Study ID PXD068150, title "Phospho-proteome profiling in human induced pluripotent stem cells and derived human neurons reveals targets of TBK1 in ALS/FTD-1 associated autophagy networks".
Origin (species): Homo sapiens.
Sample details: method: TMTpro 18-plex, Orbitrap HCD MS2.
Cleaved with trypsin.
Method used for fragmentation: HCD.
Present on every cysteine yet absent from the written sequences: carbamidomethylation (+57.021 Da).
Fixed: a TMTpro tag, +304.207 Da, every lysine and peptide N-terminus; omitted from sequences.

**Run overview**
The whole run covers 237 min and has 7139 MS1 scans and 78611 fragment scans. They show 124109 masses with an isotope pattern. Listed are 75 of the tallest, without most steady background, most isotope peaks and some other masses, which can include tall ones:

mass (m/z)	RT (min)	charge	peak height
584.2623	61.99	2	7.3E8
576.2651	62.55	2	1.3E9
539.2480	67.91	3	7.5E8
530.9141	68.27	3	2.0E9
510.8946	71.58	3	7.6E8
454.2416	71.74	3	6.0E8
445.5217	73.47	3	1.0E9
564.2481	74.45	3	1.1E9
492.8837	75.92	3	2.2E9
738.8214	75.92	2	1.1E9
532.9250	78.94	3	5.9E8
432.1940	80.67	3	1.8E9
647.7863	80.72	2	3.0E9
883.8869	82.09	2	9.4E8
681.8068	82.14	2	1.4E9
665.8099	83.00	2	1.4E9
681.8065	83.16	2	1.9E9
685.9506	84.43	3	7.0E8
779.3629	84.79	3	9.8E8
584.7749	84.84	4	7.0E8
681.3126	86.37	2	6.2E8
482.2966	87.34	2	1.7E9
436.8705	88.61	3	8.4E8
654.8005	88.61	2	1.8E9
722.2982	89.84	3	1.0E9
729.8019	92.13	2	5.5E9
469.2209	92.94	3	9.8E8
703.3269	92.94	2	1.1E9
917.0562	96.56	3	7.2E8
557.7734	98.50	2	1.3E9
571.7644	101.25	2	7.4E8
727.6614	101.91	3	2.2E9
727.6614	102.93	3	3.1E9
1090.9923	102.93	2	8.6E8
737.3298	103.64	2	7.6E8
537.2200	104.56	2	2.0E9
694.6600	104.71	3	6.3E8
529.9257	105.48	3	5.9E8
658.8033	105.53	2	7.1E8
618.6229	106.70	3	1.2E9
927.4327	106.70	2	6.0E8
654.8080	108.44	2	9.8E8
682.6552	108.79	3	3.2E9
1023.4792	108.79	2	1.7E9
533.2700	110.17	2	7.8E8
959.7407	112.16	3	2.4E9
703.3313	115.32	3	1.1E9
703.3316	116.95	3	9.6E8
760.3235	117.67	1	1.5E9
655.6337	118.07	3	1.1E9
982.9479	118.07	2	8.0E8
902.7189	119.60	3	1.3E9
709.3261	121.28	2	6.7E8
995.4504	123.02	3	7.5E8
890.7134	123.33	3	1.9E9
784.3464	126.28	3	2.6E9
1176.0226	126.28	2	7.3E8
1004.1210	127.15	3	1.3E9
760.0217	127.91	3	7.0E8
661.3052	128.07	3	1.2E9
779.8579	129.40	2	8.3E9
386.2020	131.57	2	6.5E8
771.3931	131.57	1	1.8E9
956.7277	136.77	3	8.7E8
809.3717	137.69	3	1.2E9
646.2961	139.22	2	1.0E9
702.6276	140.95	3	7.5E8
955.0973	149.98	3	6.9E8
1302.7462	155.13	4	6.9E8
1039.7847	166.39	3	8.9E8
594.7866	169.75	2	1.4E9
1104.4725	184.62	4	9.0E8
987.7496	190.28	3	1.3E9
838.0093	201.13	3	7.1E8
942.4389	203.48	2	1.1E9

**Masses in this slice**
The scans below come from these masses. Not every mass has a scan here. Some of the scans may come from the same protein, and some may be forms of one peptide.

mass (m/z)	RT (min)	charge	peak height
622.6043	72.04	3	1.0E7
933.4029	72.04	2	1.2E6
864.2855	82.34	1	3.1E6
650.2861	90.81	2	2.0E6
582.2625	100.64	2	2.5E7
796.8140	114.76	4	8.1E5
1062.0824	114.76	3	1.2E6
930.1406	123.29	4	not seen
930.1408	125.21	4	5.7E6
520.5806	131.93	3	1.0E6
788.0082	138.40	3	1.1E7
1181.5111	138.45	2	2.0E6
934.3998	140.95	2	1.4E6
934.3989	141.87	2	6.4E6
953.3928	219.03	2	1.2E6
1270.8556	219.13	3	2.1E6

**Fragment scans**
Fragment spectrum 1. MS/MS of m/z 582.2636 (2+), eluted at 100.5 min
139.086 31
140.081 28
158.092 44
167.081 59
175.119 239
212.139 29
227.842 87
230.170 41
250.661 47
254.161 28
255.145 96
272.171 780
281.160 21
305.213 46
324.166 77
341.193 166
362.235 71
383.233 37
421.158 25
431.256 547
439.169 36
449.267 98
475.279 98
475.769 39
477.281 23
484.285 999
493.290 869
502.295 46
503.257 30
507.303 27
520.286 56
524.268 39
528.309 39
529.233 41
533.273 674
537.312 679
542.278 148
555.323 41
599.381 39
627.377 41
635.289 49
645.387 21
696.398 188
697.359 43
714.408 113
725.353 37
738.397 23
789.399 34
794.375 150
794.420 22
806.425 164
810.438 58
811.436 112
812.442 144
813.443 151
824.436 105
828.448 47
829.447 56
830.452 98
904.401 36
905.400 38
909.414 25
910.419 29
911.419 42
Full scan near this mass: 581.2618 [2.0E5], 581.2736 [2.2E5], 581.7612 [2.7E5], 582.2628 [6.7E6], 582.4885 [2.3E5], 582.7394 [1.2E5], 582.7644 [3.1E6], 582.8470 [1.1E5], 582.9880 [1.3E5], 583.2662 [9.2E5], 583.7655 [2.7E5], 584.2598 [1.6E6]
Best candidate: GS[Phospho]PVS[Phospho]PR
Estimated probability: 99%
From: Mediator of DNA damage checkpoint protein 1 (MDC1, Q14676)
Fragment annotation:
mz,ion
175.119,y1
272.171,y2
439.169,y3
635.289,y5
362.235,b1
529.233,b2
725.353,b4
158.092,y1-NH3
254.161,y2-H2O
255.145,y2-NH3
341.193,y3-H3PO4
421.158,y3-H2O
537.312,y5-H3PO4
431.256,b2-H3PO4
528.309,b3-H3PO4
627.377,b4-H3PO4
794.375,b5-H3PO4
697.359,a4
533.273,precursor-H3PO4 2+
305.213,intact tag

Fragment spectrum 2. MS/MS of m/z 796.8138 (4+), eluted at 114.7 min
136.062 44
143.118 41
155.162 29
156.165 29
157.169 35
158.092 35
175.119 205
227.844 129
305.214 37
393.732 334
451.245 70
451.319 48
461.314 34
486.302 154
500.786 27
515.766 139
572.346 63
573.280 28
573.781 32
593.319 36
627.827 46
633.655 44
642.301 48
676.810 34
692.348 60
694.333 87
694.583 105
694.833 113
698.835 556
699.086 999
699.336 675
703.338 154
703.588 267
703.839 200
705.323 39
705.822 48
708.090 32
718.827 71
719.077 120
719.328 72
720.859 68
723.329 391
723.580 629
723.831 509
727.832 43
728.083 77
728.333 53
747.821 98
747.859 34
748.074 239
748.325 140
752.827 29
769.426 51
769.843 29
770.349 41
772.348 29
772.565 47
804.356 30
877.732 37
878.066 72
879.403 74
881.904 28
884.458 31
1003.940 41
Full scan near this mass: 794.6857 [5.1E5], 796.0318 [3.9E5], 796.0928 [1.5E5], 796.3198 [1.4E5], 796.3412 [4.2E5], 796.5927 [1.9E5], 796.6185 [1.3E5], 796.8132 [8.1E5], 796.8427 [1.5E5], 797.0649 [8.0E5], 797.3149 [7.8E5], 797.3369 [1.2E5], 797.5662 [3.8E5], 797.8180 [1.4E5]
Best candidate: RQPQGQGES[Phospho]EGS[Phospho]S[Phospho]S[Phospho]DEDGSRPLTR
Estimated probability: 95%
From: Helicase SRCAP (SRCAP, Q6ZRS2)
Fragment annotation:
mz,ion
175.119,y1
486.302,y4
393.732,y7 2+
451.245,y8 2+
515.766,y9 2+
573.280,y10 2+
461.314,b1
593.319,b8 2+
676.810,b9 2+
769.843,b11 2+
158.092,y1-NH3
769.426,y7-NH3
884.458,y8-NH3
572.346,b2-NH3
627.827,b9-H3PO4 2+
692.348,b10-H3PO4 2+
720.859,b11-H3PO4 2+
804.356,b12-H3PO4 2+
305.214,intact tag
573.781,y10 2+ 13C
770.349,b11 2+ 13C

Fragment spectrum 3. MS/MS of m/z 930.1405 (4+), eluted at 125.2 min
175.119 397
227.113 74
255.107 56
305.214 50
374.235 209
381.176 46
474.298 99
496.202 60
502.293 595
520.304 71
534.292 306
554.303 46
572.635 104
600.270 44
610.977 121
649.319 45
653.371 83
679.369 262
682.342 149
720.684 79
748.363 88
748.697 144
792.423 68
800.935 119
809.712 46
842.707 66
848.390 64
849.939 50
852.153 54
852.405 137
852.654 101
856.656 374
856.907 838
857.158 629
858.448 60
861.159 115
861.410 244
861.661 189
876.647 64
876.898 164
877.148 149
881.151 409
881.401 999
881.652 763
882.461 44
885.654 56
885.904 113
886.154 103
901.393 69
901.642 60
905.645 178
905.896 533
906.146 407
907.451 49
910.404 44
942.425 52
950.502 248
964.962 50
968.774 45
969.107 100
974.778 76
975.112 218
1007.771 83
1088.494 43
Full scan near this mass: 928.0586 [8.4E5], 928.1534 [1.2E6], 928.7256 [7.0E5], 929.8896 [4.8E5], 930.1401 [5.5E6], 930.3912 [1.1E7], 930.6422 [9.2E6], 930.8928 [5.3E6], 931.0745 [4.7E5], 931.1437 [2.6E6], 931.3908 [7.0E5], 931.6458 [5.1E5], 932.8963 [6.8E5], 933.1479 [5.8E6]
Best candidate: S[Phospho]QPPGEDS[Phospho]DT[Phospho]DVDDDSRPPGRPAEVHLER
Estimated probability: 85%
From: Mediator of DNA damage checkpoint protein 1 (MDC1, Q14676)
Fragment annotation:
mz,ion
175.119,y1
554.303,y4
653.371,y5
950.502,y8
679.369,y12 2+
800.935,y14 2+
534.292,y14 3+
858.448,y15 2+
572.635,y15 3+
610.977,y16 3+
649.319,y17 3+
682.342,y18 3+
720.684,y19 3+
600.270,b2
792.423,y14-NH3 2+
849.939,y15-NH3 2+
907.451,y16-NH3 2+
964.962,y17-NH3 2+
502.293,b2-H3PO4
882.461,b6-H3PO4
905.645,precursor-H3PO4 4+
381.176,internal-PPGE
496.202,internal-PPGED
305.214,intact tag
905.896,precursor-H3PO4 4+ 13C
906.146,precursor-H3PO4 4+ 13C2

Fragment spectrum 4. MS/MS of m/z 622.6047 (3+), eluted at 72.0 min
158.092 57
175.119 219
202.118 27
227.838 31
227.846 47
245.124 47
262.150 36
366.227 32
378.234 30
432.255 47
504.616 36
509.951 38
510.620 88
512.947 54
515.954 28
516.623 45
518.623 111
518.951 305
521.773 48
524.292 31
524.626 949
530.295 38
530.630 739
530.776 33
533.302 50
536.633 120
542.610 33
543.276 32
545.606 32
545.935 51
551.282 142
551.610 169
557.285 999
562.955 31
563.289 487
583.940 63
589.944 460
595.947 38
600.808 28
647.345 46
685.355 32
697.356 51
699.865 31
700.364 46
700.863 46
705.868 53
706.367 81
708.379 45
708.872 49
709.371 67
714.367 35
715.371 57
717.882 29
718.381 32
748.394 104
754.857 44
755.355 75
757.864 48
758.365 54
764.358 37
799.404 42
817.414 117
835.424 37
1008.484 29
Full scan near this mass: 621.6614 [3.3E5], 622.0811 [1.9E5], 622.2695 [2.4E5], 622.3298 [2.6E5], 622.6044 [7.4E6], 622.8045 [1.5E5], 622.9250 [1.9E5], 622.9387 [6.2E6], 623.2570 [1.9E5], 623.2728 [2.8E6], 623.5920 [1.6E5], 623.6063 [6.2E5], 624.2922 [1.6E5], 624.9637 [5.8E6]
Best candidate: S[Phospho]RS[Phospho]RS[Phospho]TNTAVSR
Estimated probability: 90%
From: Arginine and glutamate-rich protein 1 (ARGLU1, Q9NWB6)
Fragment annotation:
mz,ion
175.119,y1
262.150,y2
432.255,y4
533.302,y5
647.345,y6
748.394,y7
158.092,y1-NH3
245.124,y2-NH3
817.414,y8-H3PO4
589.944,precursor-H3PO4 3+

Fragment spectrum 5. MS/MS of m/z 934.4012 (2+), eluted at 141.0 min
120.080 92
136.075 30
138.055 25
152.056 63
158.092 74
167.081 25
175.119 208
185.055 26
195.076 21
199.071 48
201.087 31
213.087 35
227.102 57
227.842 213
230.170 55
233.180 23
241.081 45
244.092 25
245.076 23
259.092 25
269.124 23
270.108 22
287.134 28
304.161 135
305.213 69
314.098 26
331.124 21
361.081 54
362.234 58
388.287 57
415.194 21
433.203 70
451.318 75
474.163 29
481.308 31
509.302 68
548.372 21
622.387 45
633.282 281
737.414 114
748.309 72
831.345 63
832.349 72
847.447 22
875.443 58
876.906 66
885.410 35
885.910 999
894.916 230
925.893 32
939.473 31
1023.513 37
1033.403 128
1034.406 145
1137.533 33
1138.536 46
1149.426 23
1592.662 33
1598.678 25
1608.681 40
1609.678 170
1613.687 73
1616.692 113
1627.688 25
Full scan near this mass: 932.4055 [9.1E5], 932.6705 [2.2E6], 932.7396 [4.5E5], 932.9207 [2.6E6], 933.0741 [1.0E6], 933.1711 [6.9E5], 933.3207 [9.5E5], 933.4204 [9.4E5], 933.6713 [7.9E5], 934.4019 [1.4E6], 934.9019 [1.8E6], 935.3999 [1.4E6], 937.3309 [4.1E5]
Best candidate: GFIDSDT[Phospho]DAEEER
Estimated probability: 98%
From: Mediator of DNA damage checkpoint protein 1 (MDC1, Q14676)
Fragment annotation:
mz,ion
175.119,y1
304.161,y2
433.203,y3
633.282,y5
748.309,y6
362.234,b1
509.302,b2
622.387,b3
737.414,b4
939.473,b6
158.092,y1-NH3
287.134,y2-NH3
415.194,y3-H2O
831.345,y7-H3PO4
1033.403,y9-H3PO4
1137.533,b8-H3PO4
481.308,a2
885.410,precursor-H3PO4 2+
120.080,imm. F
305.213,intact tag
1034.406,y9-H3PO4 13C
1138.536,b8-H3PO4 13C

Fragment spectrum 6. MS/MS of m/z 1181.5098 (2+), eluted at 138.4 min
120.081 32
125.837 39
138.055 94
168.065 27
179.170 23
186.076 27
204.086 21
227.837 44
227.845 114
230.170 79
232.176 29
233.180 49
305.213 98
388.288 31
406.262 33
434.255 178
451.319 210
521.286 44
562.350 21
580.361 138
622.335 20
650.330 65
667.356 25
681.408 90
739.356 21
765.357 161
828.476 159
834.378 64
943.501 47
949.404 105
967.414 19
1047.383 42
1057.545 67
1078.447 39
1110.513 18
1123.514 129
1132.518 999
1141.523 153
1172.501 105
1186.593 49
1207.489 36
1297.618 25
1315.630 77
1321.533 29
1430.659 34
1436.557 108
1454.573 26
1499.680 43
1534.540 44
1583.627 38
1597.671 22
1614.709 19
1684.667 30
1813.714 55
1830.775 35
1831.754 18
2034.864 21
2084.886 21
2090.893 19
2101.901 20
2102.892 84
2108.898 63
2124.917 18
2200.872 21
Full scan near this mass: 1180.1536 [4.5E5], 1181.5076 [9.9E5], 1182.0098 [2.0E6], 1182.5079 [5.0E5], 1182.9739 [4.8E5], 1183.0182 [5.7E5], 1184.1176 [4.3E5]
Best candidate: ESEDS[Phospho]DEENDFTEK
Estimated probability: 99%
From: WD repeat-containing protein 75 (WDR75, Q8IWA0)
Fragment annotation:
mz,ion
451.319,y1
580.361,y2
681.408,y3
828.476,y4
943.501,y5
1057.545,y6
1186.593,y7
1315.630,y8
1430.659,y9
434.255,b1
521.286,b2
650.330,b3
765.357,b4
1047.383,b6
1534.540,b10
562.350,y2-H2O
1297.618,y8-H2O
1499.680,y10-H3PO4
1614.709,y11-H3PO4
1830.775,y13-H3PO4
834.378,b5-H3PO4
949.404,b6-H3PO4
1078.447,b7-H3PO4
1207.489,b8-H3PO4
1321.533,b9-H3PO4
1436.557,b10-H3PO4
1583.627,b11-H3PO4
1684.667,b12-H3PO4
1813.714,b13-H3PO4
406.262,a1
622.335,a3
1132.518,precursor-H3PO4 2+
1172.501,precursor-H2O 2+
120.081,imm. F
305.213,intact tag

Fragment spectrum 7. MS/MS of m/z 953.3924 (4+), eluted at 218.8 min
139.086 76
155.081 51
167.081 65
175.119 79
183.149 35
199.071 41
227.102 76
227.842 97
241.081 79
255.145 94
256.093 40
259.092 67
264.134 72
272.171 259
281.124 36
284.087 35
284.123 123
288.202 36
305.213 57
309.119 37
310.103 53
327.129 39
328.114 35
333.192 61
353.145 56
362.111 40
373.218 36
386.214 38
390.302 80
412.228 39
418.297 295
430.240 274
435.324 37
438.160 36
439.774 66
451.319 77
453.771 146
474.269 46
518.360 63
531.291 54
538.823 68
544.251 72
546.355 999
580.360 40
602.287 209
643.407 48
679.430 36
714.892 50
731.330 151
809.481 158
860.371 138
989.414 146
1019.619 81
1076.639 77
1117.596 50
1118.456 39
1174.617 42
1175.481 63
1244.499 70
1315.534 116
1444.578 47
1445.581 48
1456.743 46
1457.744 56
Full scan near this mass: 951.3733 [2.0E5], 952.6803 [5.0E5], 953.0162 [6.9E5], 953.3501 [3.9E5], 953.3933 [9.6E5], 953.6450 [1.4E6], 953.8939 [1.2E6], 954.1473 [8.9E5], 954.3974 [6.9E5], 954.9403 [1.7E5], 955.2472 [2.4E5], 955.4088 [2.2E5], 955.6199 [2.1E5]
Best candidate: LQPPS[Phospho]PLGPEGSVEES[Phospho]EAEAS[Phospho]GEEEEGDGTPR
Estimated probability: 50%
Next best: LQPPS[Phospho]PLGPEGS[Phospho]VEESEAEAS[Phospho]GEEEEGDGTPR (prob. 45%)
Same sequence; the site is what is uncertain.
From: Helicase SRCAP (SRCAP, Q6ZRS2)
Fragment annotation (best match):
mz,ion
175.119,y1
272.171,y2
373.218,y3
430.240,y4
602.287,y6
731.330,y7
860.371,y8
989.414,y9
1118.456,y10
1175.481,y11
418.297,b1
546.355,b2
643.407,b3
1117.596,b7
1174.617,b8
1457.744,b11
255.145,y2-NH3
412.228,y4-H2O
264.134,y5-H2O 2+
1244.499,y12-H3PO4
1315.534,y13-H3PO4
1444.578,y14-H3PO4
809.481,b5-H3PO4
1019.619,b7-H3PO4
1076.639,b8-H3PO4
390.302,a1
518.360,a2
155.081,internal-GP
227.102,internal-PE
241.081,internal-EE-H2O
259.092,internal-EE
284.123,internal-GPE
362.111,internal-PPS[Phospho]
305.213,intact tag
1445.581,y14-H3PO4 13C

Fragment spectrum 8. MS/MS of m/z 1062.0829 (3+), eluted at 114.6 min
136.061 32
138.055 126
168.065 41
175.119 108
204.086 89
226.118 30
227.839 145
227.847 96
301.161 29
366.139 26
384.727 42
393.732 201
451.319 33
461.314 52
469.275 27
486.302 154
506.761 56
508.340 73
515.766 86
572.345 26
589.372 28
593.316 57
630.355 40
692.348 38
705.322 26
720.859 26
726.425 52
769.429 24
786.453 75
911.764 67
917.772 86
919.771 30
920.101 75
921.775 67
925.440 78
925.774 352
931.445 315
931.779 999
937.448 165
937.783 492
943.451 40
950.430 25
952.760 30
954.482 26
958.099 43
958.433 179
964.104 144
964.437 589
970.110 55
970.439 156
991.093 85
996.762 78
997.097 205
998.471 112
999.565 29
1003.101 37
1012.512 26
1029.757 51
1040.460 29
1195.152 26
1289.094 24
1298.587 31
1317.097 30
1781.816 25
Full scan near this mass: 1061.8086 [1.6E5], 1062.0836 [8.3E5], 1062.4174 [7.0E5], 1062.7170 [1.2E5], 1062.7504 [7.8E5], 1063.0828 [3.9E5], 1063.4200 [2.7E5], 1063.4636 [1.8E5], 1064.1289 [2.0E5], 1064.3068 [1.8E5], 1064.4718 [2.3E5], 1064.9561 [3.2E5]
The same neutral mass as scan 2, in a different charge state and at about the same time. The peaks in common include that scan's b1, b8 2+, y1, y4, y7 2+ and y9 2+.
Best candidate: RQPQGQGES[Phospho]EGS[Phospho]S[Phospho]S[Phospho]DEDGSRPLTR
Estimated probability: 85%
From: Helicase SRCAP (SRCAP, Q6ZRS2)
Fragment annotation:
mz,ion
175.119,y1
486.302,y4
786.453,y7
393.732,y7 2+
515.766,y9 2+
461.314,b1
589.372,b2
999.565,b6
593.316,b8 2+
469.275,y4-NH3
769.429,y7-NH3
384.727,y7-H2O 2+
1012.512,y9-H2O
506.761,y9-H2O 2+
572.345,b2-NH3
692.348,b10-H3PO4 2+
720.859,b11-H3PO4 2+

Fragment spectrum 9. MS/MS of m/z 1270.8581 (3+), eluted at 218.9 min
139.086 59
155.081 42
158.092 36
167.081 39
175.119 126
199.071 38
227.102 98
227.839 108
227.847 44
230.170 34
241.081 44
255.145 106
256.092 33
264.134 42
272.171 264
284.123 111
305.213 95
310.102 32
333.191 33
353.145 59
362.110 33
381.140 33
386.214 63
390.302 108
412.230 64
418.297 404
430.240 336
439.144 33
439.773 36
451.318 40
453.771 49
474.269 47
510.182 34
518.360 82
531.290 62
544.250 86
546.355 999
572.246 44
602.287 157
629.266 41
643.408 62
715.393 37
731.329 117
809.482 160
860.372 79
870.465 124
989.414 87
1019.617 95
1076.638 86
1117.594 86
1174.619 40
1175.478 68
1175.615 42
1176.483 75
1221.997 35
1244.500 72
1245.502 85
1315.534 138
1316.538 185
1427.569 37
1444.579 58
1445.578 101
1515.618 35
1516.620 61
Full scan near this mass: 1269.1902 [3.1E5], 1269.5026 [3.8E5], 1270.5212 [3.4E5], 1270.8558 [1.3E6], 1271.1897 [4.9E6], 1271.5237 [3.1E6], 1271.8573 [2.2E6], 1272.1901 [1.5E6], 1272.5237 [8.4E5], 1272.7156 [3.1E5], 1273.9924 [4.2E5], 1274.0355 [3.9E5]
Best candidate: LQPPS[Phospho]PLGPEGS[Phospho]VEESEAEAS[Phospho]GEEEEGDGTPR
Estimated probability: 50%
Next best: LQPPS[Phospho]PLGPEGSVEES[Phospho]EAEAS[Phospho]GEEEEGDGTPR (prob. 50%)
Same sequence; the site is what is uncertain.
From: Helicase SRCAP (SRCAP, Q6ZRS2)
Fragment annotation (best match):
mz,ion
175.119,y1
272.171,y2
430.240,y4
602.287,y6
731.329,y7
860.372,y8
989.414,y9
1175.478,y11
418.297,b1
546.355,b2
643.408,b3
1117.594,b7
1174.619,b8
158.092,y1-NH3
255.145,y2-NH3
412.230,y4-H2O
264.134,y5-H2O 2+
1244.500,y12-H3PO4
1315.534,y13-H3PO4
1444.579,y14-H3PO4
1515.618,y15-H3PO4
809.482,b5-H3PO4
1019.617,b7-H3PO4
1076.638,b8-H3PO4
390.302,a1
518.360,a2
155.081,internal-GP
227.102,internal-PE
284.123,internal-GPE
362.110,internal-PPS[Phospho]
572.246,internal-PPS[Phospho]PL
629.266,internal-PPS[Phospho]PLG
305.213,intact tag
1175.615,b8 13C
1176.483,y11 13C
1245.502,y12-H3PO4 13C
1316.538,y13-H3PO4 13C
1445.578,y14-H3PO4 13C
1516.620,y15-H3PO4 13C

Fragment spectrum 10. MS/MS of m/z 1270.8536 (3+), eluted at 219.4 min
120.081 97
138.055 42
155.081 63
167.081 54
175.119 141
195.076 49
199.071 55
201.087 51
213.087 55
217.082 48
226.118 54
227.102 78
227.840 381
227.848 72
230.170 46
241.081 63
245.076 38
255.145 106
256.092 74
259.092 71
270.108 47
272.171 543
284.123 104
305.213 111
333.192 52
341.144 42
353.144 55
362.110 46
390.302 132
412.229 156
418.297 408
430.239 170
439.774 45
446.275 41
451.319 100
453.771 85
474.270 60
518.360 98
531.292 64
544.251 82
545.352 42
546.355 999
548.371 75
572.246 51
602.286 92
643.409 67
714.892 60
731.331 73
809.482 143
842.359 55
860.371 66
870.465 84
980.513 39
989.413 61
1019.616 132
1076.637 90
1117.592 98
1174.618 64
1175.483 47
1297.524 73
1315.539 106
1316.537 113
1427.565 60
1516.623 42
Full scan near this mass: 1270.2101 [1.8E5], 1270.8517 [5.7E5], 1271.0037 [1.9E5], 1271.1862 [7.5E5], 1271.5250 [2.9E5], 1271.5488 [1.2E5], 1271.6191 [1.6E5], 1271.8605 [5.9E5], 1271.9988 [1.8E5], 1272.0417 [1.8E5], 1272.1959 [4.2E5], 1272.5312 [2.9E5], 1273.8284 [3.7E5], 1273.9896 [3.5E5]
Best candidate: LQPPS[Phospho]PLGPEGSVEES[Phospho]EAEAS[Phospho]GEEEEGDGTPR
Estimated probability: 45%
Next best: LQPPS[Phospho]PLGPEGS[Phospho]VEESEAEAS[Phospho]GEEEEGDGTPR (prob. 35%); LQPPS[Phospho]PLGPEGS[Phospho]VEES[Phospho]EAEASGEEEEGDGTPR (prob. 10%)
Same sequence; the site is what is uncertain.
From: Helicase SRCAP (SRCAP, Q6ZRS2)
Fragment annotation (best match):
mz,ion
175.119,y1
272.171,y2
430.239,y4
602.286,y6
731.331,y7
860.371,y8
989.413,y9
1175.483,y11
418.297,b1
546.355,b2
643.409,b3
1117.592,b7
1174.618,b8
255.145,y2-NH3
412.229,y4-H2O
842.359,y8-H2O
1315.539,y13-H3PO4
809.482,b5-H3PO4
1019.616,b7-H3PO4
1076.637,b8-H3PO4
390.302,a1
518.360,a2
155.081,internal-GP
201.087,internal-EA
226.118,internal-QP
227.102,internal-PE
241.081,internal-EE-H2O
259.092,internal-EE
284.123,internal-GPE
341.144,internal-GPEG
362.110,internal-PPS[Phospho]
572.246,internal-PPS[Phospho]PL
305.213,intact tag
1316.537,y13-H3PO4 13C

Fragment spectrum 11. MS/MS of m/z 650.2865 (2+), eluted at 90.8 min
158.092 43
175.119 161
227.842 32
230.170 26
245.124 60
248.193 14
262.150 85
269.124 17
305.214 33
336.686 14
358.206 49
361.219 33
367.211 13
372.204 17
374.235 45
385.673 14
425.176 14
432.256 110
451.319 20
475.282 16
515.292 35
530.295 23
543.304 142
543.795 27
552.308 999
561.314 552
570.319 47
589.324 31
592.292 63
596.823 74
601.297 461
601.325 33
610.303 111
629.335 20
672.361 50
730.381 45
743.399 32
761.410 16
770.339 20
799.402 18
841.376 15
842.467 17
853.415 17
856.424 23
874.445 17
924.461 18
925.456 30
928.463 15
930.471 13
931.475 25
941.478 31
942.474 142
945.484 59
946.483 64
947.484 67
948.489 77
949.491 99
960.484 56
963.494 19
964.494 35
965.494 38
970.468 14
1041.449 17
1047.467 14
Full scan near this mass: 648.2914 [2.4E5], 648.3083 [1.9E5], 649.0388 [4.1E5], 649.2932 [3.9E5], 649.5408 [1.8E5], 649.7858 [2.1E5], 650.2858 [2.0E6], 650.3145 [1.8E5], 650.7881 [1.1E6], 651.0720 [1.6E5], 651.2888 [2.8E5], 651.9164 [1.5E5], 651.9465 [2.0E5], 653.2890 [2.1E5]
Relative to scan 4, this peptide measures about 566.23 Da lighter. Shared peaks include scan 4's y1, y2 and y4.
Best candidate: S[Phospho]TNT[Phospho]AVSR
Estimated probability: 98%
From: Arginine and glutamate-rich protein 1 (ARGLU1, Q9NWB6)
Fragment annotation:
mz,ion
175.119,y1
262.150,y2
361.219,y3
432.256,y4
158.092,y1-NH3
245.124,y2-NH3
515.292,y5-H3PO4
629.335,y6-H3PO4
730.381,y7-H3PO4
475.282,b2-H3PO4
589.324,b3-H3PO4
770.339,b4-H3PO4
841.376,b5-H3PO4
601.297,precursor-H3PO4 2+
305.214,intact tag

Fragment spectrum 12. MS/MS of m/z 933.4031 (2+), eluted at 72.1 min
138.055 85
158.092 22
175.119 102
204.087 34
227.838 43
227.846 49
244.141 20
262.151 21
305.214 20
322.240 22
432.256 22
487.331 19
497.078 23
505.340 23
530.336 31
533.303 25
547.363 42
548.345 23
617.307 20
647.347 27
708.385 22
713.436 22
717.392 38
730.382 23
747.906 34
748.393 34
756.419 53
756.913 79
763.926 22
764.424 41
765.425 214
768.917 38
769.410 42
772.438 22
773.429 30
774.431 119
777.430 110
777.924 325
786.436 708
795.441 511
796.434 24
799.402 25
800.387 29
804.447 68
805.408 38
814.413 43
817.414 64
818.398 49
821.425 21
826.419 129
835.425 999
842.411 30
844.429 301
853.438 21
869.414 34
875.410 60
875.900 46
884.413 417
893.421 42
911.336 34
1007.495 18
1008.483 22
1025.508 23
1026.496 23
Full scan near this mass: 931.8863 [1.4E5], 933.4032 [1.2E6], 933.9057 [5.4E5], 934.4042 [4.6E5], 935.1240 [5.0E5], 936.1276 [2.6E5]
The same neutral mass as scan 4, at another charge and at about the same time. The peaks in common include that scan's y1, y2, y4, y5, y6 and y7.
Best candidate: S[Phospho]RS[Phospho]RS[Phospho]TNTAVSR
Estimated probability: 70%
Next best: S[Phospho]RS[Phospho]RST[Phospho]NTAVSR (prob. 15%)
Same sequence; the site is what is uncertain.
From: Arginine and glutamate-rich protein 1 (ARGLU1, Q9NWB6)
Fragment annotation (best match):
mz,ion
175.119,y1
262.151,y2
432.256,y4
533.303,y5
647.347,y6
748.393,y7
158.092,y1-NH3
244.141,y2-H2O
730.382,y7-H2O
817.414,y8-H3PO4
530.336,b2-H3PO4
853.438,b4-H3PO4
884.413,precursor-H3PO4 2+
305.214,intact tag

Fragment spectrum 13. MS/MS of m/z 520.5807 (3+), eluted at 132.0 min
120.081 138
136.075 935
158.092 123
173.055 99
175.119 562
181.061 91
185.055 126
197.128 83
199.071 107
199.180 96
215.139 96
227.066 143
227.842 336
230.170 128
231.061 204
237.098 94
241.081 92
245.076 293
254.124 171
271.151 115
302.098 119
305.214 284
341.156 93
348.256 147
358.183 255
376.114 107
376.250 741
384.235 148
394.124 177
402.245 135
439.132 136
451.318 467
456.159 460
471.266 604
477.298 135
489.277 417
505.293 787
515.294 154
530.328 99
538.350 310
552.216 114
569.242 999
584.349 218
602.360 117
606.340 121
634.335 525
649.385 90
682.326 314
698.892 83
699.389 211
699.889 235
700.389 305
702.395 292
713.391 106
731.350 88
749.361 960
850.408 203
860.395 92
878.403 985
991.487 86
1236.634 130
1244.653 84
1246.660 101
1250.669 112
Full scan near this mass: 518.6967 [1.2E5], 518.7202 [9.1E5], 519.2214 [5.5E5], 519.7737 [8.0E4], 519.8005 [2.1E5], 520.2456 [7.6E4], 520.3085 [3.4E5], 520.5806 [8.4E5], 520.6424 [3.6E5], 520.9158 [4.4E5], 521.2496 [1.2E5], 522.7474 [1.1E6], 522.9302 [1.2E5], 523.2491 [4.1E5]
Best candidate: AEEDEILNRS[Phospho]
Estimated probability: 99%
From: Calnexin (CANX, P27824)
Fragment annotation:
mz,ion
456.159,y3
569.242,y4
682.326,y5
376.250,b1
505.293,b2
634.335,b3
749.361,b4
878.403,b5
991.487,b6
358.183,y3-H3PO4
439.132,y3-NH3
471.266,y4-H3PO4
552.216,y4-NH3
584.349,y5-H3PO4
713.391,y6-H3PO4
731.350,b4-H2O
860.395,b5-H2O
348.256,a1
477.298,a2
606.340,a3
850.408,a5
227.066,internal-ED-H2O
245.076,internal-ED
271.151,internal-NR
384.235,internal-LNR
305.214,intact tag

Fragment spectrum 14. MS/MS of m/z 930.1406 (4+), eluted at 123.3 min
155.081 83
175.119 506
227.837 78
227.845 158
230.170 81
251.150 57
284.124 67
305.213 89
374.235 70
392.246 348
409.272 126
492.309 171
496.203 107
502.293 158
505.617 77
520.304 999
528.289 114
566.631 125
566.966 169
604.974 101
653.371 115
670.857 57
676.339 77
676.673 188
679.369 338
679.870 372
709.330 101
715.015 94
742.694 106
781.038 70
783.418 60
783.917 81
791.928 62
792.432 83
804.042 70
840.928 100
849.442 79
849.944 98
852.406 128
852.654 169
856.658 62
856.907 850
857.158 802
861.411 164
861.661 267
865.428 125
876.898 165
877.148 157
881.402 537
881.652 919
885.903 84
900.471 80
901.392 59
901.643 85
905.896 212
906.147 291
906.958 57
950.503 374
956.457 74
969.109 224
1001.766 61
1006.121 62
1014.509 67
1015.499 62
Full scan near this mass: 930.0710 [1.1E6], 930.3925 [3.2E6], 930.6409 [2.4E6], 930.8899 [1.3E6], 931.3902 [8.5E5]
Same precursor as scan 3, but 2 min earlier. A modification may sit on another residue here, which would move the fragments between the two sites. The peaks in common include scan 3's y1, y5, y8 and y12 2+.
Best candidate: SQPPGEDS[Phospho]DT[Phospho]DVDDDS[Phospho]RPPGRPAEVHLER
Estimated probability: 85%
From: Mediator of DNA damage checkpoint protein 1 (MDC1, Q14676)
Fragment annotation:
mz,ion
175.119,y1
653.371,y5
950.503,y8
679.369,y12 2+
392.246,b1
520.304,b2
900.471,b6
1015.499,b7
670.857,y12-NH3 2+
791.928,y14-H3PO4 2+
849.442,y15-H3PO4 2+
906.958,y16-H3PO4 2+
502.293,b2-H2O
492.309,a2
284.124,internal-PGE
496.203,internal-PPGED
305.213,intact tag
679.870,y12 2+ 13C
792.432,y14-H3PO4 2+ 13C
849.944,y15-H3PO4 2+ 13C

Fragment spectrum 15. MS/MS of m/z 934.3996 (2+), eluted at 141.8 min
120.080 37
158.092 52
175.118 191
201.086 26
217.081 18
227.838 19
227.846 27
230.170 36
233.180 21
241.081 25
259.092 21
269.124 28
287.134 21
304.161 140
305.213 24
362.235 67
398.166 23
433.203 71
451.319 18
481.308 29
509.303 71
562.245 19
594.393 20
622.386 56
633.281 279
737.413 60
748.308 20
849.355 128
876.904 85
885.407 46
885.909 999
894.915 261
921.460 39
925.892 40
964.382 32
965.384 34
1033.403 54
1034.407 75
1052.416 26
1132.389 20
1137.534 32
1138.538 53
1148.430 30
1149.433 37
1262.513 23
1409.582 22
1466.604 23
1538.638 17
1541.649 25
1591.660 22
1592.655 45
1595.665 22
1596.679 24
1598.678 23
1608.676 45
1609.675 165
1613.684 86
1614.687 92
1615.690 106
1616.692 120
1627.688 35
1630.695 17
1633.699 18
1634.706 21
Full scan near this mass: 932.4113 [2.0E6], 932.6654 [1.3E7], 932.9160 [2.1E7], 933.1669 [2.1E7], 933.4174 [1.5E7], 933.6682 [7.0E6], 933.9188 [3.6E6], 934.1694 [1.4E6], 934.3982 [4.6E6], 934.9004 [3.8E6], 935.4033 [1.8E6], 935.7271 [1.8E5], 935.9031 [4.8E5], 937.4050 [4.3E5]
Same precursor as scan 5. A modification may sit on another residue here, which would move the fragments between the two sites. Shared peaks include that scan's b2, b3, b4, y1, y2, y3, y5 and y6.
Best candidate: GFIDS[Phospho]DTDAEEER
Estimated probability: 99%
From: Mediator of DNA damage checkpoint protein 1 (MDC1, Q14676)
Fragment annotation:
mz,ion
175.118,y1
304.161,y2
433.203,y3
562.245,y4
633.281,y5
748.308,y6
849.355,y7
964.382,y8
362.235,b1
509.303,b2
622.386,b3
737.413,b4
158.092,y1-NH3
287.134,y2-NH3
1033.403,y9-H3PO4
1148.430,y10-H3PO4
921.460,b6-H3PO4
1137.534,b8-H3PO4
481.308,a2
594.393,a3
885.407,precursor-H3PO4 2+
925.892,precursor-NH3 2+
120.080,imm. F
305.213,intact tag
965.384,y8 13C
1149.433,y10-H3PO4 13C

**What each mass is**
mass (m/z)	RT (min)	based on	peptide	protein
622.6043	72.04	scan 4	S[Phospho]RS[Phospho]RS[Phospho]TNTAVSR	ARGLU1
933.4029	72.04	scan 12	S[Phospho]RS[Phospho]RS[Phospho]TNTAVSR (site uncertain)	ARGLU1
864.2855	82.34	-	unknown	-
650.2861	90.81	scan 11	S[Phospho]TNT[Phospho]AVSR	ARGLU1
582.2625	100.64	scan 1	GS[Phospho]PVS[Phospho]PR	MDC1
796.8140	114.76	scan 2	RQPQGQGES[Phospho]EGS[Phospho]S[Phospho]S[Phospho]DEDGSRPLTR	SRCAP
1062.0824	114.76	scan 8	RQPQGQGES[Phospho]EGS[Phospho]S[Phospho]S[Phospho]DEDGSRPLTR	SRCAP
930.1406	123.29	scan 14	SQPPGEDS[Phospho]DT[Phospho]DVDDDS[Phospho]RPPGRPAEVHLER	MDC1
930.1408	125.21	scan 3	S[Phospho]QPPGEDS[Phospho]DT[Phospho]DVDDDSRPPGRPAEVHLER	MDC1
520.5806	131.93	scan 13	AEEDEILNRS[Phospho]	CANX
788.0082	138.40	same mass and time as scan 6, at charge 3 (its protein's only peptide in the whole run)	ESEDS[Phospho]DEENDFTEK	WDR75 (rests on one peptide)
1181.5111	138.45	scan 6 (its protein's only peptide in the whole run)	ESEDS[Phospho]DEENDFTEK	WDR75 (rests on one peptide)
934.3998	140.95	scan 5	GFIDSDT[Phospho]DAEEER	MDC1
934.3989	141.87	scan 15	GFIDS[Phospho]DTDAEEER	MDC1
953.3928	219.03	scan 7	LQPPS[Phospho]PLGPEGSVEES[Phospho]EAEAS[Phospho]GEEEEGDGTPR (site uncertain)	SRCAP
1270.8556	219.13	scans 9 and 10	LQPPS[Phospho]PLGPEGS[Phospho]VEESEAEAS[Phospho]GEEEEGDGTPR (site uncertain)	SRCAP

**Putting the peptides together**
- Scans 1, 3, 5, 14 and 15: 3 peptides of Mediator of DNA damage checkpoint protein 1 (MDC1, Q14676). These scans cover residues 292-320, 325-337 and 994-1000 of its 2089 residues.
- Scans 2, 7, 8, 9 and 10: 2 peptides of Helicase SRCAP (SRCAP, Q6ZRS2). These scans cover residues 3042-3065 and 3157-3188 of its 3230 residues.
- Scans 4, 11 and 12: 2 peptides of Arginine and glutamate-rich protein 1 (ARGLU1, Q9NWB6). These scans cover residues 56-67 of its 273 residues.